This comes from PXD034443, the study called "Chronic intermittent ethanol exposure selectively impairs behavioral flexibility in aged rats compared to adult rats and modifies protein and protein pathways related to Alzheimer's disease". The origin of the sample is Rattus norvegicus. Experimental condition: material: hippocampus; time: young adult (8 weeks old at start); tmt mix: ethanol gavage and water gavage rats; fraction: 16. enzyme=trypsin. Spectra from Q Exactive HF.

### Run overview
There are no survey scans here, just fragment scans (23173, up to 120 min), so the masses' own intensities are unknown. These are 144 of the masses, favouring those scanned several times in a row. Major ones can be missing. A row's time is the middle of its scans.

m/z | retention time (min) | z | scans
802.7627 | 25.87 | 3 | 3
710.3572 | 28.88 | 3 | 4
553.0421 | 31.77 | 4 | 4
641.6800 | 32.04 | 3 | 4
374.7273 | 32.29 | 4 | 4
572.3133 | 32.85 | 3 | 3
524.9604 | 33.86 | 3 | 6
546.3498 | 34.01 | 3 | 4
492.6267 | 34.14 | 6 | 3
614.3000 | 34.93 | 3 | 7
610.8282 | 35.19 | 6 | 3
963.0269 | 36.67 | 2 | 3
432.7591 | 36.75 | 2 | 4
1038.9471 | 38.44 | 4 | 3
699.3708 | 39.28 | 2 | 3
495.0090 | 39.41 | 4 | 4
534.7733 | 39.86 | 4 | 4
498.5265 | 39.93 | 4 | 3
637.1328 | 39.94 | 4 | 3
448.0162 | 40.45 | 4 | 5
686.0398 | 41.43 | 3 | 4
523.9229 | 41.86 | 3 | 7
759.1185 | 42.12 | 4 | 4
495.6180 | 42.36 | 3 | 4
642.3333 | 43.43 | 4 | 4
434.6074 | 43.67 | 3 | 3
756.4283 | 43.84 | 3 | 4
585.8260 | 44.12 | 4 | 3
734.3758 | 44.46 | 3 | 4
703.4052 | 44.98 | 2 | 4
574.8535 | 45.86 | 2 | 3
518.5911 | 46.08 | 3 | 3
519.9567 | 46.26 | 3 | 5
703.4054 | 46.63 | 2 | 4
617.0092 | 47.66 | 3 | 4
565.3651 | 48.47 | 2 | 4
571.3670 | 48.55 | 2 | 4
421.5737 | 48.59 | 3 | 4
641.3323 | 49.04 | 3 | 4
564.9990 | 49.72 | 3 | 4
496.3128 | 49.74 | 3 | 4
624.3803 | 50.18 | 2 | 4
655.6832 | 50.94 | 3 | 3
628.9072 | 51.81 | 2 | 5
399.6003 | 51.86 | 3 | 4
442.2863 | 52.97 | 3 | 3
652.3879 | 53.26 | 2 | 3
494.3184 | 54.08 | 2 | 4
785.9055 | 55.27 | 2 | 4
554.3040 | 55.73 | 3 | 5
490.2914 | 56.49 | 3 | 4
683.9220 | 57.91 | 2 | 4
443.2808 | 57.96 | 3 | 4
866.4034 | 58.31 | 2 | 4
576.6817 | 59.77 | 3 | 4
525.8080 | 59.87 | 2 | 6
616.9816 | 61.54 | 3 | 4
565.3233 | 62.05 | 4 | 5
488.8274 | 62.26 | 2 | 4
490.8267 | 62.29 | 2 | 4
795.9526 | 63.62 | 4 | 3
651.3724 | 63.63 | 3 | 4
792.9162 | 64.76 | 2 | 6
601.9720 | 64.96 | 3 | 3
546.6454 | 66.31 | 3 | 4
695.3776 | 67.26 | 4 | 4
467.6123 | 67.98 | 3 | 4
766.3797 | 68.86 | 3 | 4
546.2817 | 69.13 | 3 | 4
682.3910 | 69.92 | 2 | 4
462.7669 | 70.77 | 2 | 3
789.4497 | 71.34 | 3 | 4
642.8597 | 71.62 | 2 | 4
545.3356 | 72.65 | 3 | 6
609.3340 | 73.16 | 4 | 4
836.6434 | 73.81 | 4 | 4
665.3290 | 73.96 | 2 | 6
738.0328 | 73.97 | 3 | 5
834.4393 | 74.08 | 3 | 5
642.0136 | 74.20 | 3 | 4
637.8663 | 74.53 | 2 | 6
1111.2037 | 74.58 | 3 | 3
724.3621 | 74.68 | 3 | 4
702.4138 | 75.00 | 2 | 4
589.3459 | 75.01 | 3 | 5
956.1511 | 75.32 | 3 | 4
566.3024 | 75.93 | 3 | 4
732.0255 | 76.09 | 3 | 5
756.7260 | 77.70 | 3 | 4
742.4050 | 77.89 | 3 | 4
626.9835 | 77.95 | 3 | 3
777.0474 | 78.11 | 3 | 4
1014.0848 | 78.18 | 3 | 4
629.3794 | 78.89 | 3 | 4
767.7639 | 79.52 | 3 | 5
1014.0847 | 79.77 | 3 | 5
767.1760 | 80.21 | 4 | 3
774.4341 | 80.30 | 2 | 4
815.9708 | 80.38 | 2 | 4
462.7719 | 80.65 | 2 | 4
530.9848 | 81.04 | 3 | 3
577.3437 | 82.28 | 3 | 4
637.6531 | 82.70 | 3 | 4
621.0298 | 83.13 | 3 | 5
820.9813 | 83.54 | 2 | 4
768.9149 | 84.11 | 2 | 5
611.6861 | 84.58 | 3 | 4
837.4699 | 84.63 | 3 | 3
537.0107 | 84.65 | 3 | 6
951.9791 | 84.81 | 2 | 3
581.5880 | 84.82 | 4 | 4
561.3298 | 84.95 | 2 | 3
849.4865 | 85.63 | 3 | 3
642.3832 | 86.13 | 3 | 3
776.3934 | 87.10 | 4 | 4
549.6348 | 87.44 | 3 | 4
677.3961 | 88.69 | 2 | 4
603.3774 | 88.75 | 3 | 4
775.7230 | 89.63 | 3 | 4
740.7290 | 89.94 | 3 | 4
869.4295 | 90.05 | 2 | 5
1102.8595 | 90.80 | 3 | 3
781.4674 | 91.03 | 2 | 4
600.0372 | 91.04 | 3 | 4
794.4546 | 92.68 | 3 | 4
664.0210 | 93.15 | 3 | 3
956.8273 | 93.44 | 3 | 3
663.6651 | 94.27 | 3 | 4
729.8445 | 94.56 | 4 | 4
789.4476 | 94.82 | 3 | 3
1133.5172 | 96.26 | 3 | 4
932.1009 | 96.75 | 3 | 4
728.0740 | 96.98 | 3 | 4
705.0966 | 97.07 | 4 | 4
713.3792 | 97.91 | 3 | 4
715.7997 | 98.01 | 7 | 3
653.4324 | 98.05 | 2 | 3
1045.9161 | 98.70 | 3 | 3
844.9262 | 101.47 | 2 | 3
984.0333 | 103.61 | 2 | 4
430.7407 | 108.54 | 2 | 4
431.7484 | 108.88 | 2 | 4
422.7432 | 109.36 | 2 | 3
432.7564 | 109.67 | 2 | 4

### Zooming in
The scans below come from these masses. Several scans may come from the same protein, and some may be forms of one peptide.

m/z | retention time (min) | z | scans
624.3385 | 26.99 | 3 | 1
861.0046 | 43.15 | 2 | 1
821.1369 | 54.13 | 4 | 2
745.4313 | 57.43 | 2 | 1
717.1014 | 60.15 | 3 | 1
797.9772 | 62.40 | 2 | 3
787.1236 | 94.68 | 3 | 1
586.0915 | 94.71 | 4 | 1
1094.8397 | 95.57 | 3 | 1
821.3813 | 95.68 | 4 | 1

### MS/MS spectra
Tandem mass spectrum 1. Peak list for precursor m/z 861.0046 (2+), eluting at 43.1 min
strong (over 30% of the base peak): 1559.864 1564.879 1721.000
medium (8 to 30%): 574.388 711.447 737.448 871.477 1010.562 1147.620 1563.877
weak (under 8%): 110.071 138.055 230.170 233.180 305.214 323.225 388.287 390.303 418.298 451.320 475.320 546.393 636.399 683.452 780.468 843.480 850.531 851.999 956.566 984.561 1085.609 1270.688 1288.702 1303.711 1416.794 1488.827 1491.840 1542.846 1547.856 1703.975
Peak assignments: 451.320: y1, 636.399: y3, 737.448: y4, 850.531: y5, 1010.562: y6, 1147.620: y7, 1303.711: y9, 418.298: b1, 475.320: b2, 574.388: b3, 711.447: b4, 871.477: b5, 984.561: b6, 1085.609: b7, 1270.688: b9, 390.303: a1, 546.393: a3, 683.452: a4, 843.480: a5, 956.566: a6, 851.999: parent-H2O²⁺, 1721.000: parent, 110.071: imm(H), 305.214: intact tag
Shortlist:
  (+304.21)-LGVHC(+57.02)ITGQK(+304.21) (high)
From: Serine/threonine-protein kinase BRSK1 (Brsk1, B2DD29)

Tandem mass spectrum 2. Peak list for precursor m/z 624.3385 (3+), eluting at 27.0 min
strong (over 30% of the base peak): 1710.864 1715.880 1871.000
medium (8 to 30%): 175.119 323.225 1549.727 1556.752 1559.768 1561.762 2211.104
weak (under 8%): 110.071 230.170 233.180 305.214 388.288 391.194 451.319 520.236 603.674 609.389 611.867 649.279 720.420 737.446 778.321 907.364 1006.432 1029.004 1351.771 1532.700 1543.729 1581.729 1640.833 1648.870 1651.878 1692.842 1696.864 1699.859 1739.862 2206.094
Peak assignments: 175.119: y1, 391.194: y3, 520.236: y4, 649.279: y5, 778.321: y6, 907.364: y7, 1006.432: y8, 611.867: b5²⁺, 1351.771: b6, 1871.000: parent, 305.214: intact tag
Shortlist:
  (+304.21)-QK(+304.21)VEEEESER (fairly high)
From: Transcription factor SOX-5 (Sox5, F1M8W4)

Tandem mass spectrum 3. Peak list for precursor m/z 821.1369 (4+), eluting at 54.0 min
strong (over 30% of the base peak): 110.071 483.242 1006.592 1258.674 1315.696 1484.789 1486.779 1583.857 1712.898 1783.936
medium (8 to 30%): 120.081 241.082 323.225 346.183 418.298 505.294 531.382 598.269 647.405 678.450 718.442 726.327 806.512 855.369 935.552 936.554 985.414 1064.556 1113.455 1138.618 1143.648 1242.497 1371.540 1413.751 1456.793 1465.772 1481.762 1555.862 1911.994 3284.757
Peak assignments: 346.183: y4, 483.242: y5, 598.269: y6, 726.327: y7, 855.369: y8, 1113.455: y10, 1242.497: y11, 1371.540: y12, 418.298: b1, 531.382: b2, 678.450: b3, 806.512: b4, 935.552: b5, 1006.592: b6, 1143.648: b7, 1258.674: b8, 1315.696: b9, 1465.772: b11-H2O, 110.071: imm(H), 120.081: imm(F), 936.554: b5+i
Shortlist:
  (+304.21)-LLFQEAHN(+0.98)GPAVEAQEEEEEQDHGGGR (high)
From: Serine/threonine-protein kinase TAO1 (Taok1, O88664)

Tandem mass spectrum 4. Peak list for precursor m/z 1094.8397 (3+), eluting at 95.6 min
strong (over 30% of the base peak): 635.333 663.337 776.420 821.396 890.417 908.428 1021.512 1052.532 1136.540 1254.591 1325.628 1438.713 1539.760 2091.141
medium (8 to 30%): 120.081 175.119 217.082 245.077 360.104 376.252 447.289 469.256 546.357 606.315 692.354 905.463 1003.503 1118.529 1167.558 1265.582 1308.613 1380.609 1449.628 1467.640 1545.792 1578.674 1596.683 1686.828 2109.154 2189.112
Peak assignments: 175.119: y1, 469.256: y3, 606.315: y4, 663.337: y5, 776.420: y6, 905.463: y7, 1052.532: y8, 1167.558: y9, 1254.591: y10, 1325.628: y11, 1438.713: y12, 1539.760: y13, 1686.828: y14, 376.252: b1, 635.333: b4, 692.354: b5, 821.396: b6, 908.428: b7, 1021.512: b8, 1136.540: b9, 1265.582: b10, 1380.609: b11, 1467.640: b12, 1596.683: b13, 890.417: b7-H2O, 1003.503: b8-H2O, 1118.529: b9-H2O, 1449.628: b12-H2O, 1578.674: b13-H2O, 217.082: int(ES), 245.077: int(DE), 360.104: int(DED), 120.081: imm(F)
Shortlist:
  (+304.21)-ASGDGESLDEDSEFTLASDFEIGHFFR (high)
From: Nucleosome assembly protein 1-like 4 (Nap1l4, Q5U2Z3)

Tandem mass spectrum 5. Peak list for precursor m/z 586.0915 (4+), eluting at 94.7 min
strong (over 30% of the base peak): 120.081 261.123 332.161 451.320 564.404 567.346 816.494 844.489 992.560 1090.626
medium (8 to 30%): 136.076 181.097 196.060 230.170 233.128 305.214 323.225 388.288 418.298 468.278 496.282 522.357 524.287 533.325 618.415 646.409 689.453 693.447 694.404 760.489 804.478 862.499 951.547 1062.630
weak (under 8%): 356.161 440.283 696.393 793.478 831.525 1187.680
Peak assignments: 451.320: y1, 564.404: y2, 693.447: y3, 468.278: b1, 567.346: b2, 844.489: b5, 1090.626: b7, 1187.680: b8, 804.478: y4-NH3, 440.283: a1, 816.494: a5, 1062.630: a7, 181.097: int(PT(-18.01)), 233.128: int(PY-CO), 261.123: int(PY), 332.161: int(PYA), 524.287: int(PT(-18.01)PFV), 120.081: imm(F), 136.076: imm(Y), 305.214: intact tag
Shortlist:
  (+304.21)-YVPT(-18.01)PFVPYAVQELK(+304.21) (medium)
From: RCG40012, isoform CRA_a (Pgm2l1, A6I6M0), if the peptide is right

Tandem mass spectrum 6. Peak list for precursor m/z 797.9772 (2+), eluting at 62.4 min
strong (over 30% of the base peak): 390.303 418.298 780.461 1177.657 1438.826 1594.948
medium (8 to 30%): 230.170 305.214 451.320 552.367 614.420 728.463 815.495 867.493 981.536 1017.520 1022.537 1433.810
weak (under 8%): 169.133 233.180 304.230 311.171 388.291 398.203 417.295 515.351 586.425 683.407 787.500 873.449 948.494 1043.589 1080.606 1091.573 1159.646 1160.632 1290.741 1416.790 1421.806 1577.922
Peak assignments: 451.320: y1, 552.367: y2, 683.407: y3, 780.461: y4, 867.493: y5, 981.536: y6, 1080.606: y7, 1177.657: y8, 418.298: b1, 515.351: b2, 614.420: b3, 728.463: b4, 815.495: b5, 1043.589: b7, 1159.646: y8-H2O, 1160.632: y8-NH3, 390.303: a1, 586.425: a3, 787.500: a5, 1594.948: parent, 311.171: int(PVN), 398.203: int(PVNS), 305.214: intact tag
Shortlist:
  (+304.21)-LPVNSPMTK(+304.21) (high)
From: Chromogranin-A (Chga, P10354)

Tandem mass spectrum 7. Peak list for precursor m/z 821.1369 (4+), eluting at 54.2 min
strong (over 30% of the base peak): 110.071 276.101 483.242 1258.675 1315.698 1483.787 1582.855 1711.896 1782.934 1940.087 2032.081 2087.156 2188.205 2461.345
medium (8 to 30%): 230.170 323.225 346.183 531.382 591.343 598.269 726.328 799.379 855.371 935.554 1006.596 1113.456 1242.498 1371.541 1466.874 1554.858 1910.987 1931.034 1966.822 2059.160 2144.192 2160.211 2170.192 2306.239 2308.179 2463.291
The same precursor as scan 3 and at about the same time. Shared peaks include scan 3's y4, y5, y6, y7, y8, y10, y11 and y12.
Peak assignments: 346.183: y4, 483.242: y5, 598.269: y6, 726.328: y7, 855.371: y8, 1113.456: y10, 1242.498: y11, 1371.541: y12, 1966.822: y18, 531.382: b2, 935.554: b5, 1006.596: b6, 1258.675: b8, 1315.698: b9, 1483.787: b11, 1582.855: b12, 1711.896: b13, 1782.934: b14, 1910.987: b15, 1554.858: a12, 110.071: imm(H)
Shortlist:
  (+304.21)-LLFQEAHN(+0.98)GPAVEAQEEEEEQDHGGGR (high)
From: Serine/threonine-protein kinase TAO1 (Taok1, O88664)

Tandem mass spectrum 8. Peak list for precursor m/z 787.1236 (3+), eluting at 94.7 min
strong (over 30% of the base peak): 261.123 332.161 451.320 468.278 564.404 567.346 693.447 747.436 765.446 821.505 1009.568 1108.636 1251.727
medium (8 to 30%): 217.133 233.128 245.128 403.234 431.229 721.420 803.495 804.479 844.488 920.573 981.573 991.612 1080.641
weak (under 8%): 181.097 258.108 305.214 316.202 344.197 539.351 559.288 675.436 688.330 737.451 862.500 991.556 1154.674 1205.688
Peak assignments: 451.320: y1, 564.404: y2, 693.447: y3, 821.505: y4, 920.573: y5, 991.612: y6, 1154.674: y7, 1251.727: y8, 468.278: b1, 567.346: b2, 765.446: b4, 862.500: b5, 1009.568: b6, 1108.636: b7, 1205.688: b8, 675.436: y3-H2O, 803.495: y4-H2O, 804.479: y4-NH3, 747.436: b4-H2O, 844.488: b5-H2O, 991.556: b6-H2O, 539.351: a2, 737.451: a4, 981.573: a6, 1080.641: a7, 217.133: int(PF-CO), 233.128: int(PY-CO), 245.128: int(PF), 258.108: int(QE), 261.123: int(PY), 332.161: int(PYA), 344.197: int(PFV), 431.229: int(VPYA), 559.288: int(PYAVQ), 688.330: int(PYAVQE), 305.214: intact tag
Shortlist:
  (+304.21)-YVPTPFVPYAVQELK(+304.21) (high)
From: RCG40012, isoform CRA_a (Pgm2l1, A6I6M0)

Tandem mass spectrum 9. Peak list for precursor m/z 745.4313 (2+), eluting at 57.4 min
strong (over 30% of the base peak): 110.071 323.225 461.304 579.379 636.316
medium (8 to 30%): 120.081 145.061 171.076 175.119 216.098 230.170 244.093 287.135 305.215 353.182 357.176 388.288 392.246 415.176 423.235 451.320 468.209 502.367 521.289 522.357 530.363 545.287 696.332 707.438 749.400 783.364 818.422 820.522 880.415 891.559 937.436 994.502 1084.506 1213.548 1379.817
Peak assignments: 451.320: y1, 522.357: y2, 579.379: y3, 707.438: y4, 820.522: y5, 891.559: y6, 353.182: b3-H2O, 468.209: b4-H2O, 305.215: intact tag
Shortlist:
  ELQDLALQGAK(+304.21) (high)
From: Chromogranin-A (Chga, P10354)

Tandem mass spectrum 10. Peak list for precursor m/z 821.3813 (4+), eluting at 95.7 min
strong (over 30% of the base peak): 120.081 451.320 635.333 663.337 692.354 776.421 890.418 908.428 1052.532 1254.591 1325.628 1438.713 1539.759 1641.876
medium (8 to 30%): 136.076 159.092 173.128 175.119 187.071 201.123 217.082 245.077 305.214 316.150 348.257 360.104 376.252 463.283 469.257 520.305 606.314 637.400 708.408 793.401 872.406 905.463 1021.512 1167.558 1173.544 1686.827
The same neutral mass as scan 4, in a different charge state and at about the same time. The peaks in common include that scan's y7, y8, y9, y10, y11, y12, y13 and y14.
Peak assignments: 175.119: y1, 469.257: y3, 606.314: y4, 663.337: y5, 776.421: y6, 905.463: y7, 1052.532: y8, 1167.558: y9, 1254.591: y10, 1325.628: y11, 1438.713: y12, 1539.759: y13, 1686.827: y14, 376.252: b1, 463.283: b2, 520.305: b3, 635.333: b4, 692.354: b5, 908.428: b7, 1021.512: b8, 890.418: b7-H2O, 348.257: a1, 173.128: int(SL-CO), 187.071: int(GE), 201.123: int(SL), 217.082: int(ES), 245.077: int(DE), 316.150: int(SLD), 360.104: int(DED), 120.081: imm(F), 305.214: intact tag
Shortlist:
  (+304.21)-ASGDGESLDEDSEFTLASDFEIGHFFR (high)
From: Nucleosome assembly protein 1-like 4 (Nap1l4, Q5U2Z3)

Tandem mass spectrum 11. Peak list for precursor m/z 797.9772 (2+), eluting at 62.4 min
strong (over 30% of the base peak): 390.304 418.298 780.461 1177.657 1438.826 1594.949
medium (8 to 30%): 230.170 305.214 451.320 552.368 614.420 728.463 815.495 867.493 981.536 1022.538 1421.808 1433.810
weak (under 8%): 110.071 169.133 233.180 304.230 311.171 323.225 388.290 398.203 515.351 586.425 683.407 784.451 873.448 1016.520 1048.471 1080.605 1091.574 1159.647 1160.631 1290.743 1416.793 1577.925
Same precursor as scan 6 and at about the same time. Recurring here: scan 6's y1, y2, y3, y4, y5, y6, y7 and y8.
Peak assignments: 451.320: y1, 552.368: y2, 683.407: y3, 780.461: y4, 867.493: y5, 981.536: y6, 1080.605: y7, 1177.657: y8, 418.298: b1, 515.351: b2, 614.420: b3, 728.463: b4, 815.495: b5, 1159.647: y8-H2O, 1160.631: y8-NH3, 390.304: a1, 586.425: a3, 1594.949: parent, 311.171: int(PVN), 398.203: int(PVNS), 305.214: intact tag
Shortlist:
  (+304.21)-LPVNSPMTK(+304.21) (high)
From: Chromogranin-A (Chga, P10354)

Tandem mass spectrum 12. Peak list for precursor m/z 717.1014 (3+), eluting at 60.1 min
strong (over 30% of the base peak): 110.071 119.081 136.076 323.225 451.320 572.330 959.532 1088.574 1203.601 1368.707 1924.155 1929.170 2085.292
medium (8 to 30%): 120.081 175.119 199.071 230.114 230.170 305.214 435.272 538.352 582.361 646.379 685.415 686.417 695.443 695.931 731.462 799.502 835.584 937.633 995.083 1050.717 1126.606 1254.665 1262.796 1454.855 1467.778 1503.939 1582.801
Peak assignments: 451.320: y1, 582.361: y2, 695.443: y3, 937.633: b3, 1050.717: b4, 1454.855: b7, 1262.796: b6-CH4SO, 1503.939: b8-CH4SO, 305.214: intact tag
Shortlist:
  (+304.21)-K(+304.21)VTLM(+15.99)EQLMK(+304.21) (fairly high)
From: RCG40012, isoform CRA_a (Pgm2l1, A6I6M0)

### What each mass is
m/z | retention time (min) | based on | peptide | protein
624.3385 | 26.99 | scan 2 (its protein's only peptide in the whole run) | (+304.21)-QK(+304.21)VEEEESER | Sox5 (rests on one peptide)
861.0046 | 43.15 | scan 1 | (+304.21)-LGVHC(+57.02)ITGQK(+304.21) | Brsk1
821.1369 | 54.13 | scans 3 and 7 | (+304.21)-LLFQEAHN(+0.98)GPAVEAQEEEEEQDHGGGR | Taok1
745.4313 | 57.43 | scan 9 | ELQDLALQGAK(+304.21) | Chga
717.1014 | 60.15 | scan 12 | (+304.21)-K(+304.21)VTLM(+15.99)EQLMK(+304.21) | Pgm2l1
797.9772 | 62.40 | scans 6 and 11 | (+304.21)-LPVNSPMTK(+304.21) | Chga
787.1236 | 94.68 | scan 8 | (+304.21)-YVPTPFVPYAVQELK(+304.21) | Pgm2l1
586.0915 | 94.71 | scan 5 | (+304.21)-YVPT(-18.01)PFVPYAVQELK(+304.21) (uncertain) | Pgm2l1, if the peptide is right
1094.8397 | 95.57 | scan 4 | (+304.21)-ASGDGESLDEDSEFTLASDFEIGHFFR | Nap1l4
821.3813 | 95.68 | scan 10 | (+304.21)-ASGDGESLDEDSEFTLASDFEIGHFFR | Nap1l4

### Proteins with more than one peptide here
- Scans 6, 9 and 11: 2 peptides of Chromogranin-A (Chga, P10354). These scans cover residues 19-27 and 78-88 of its 466 residues.
- Scans 8 and 12: 2 peptides of RCG40012, isoform CRA_a (Pgm2l1, A6I6M0). These scans cover residues 151-165 and 467-476 of its 621 residues. Scan 5 may belong here too.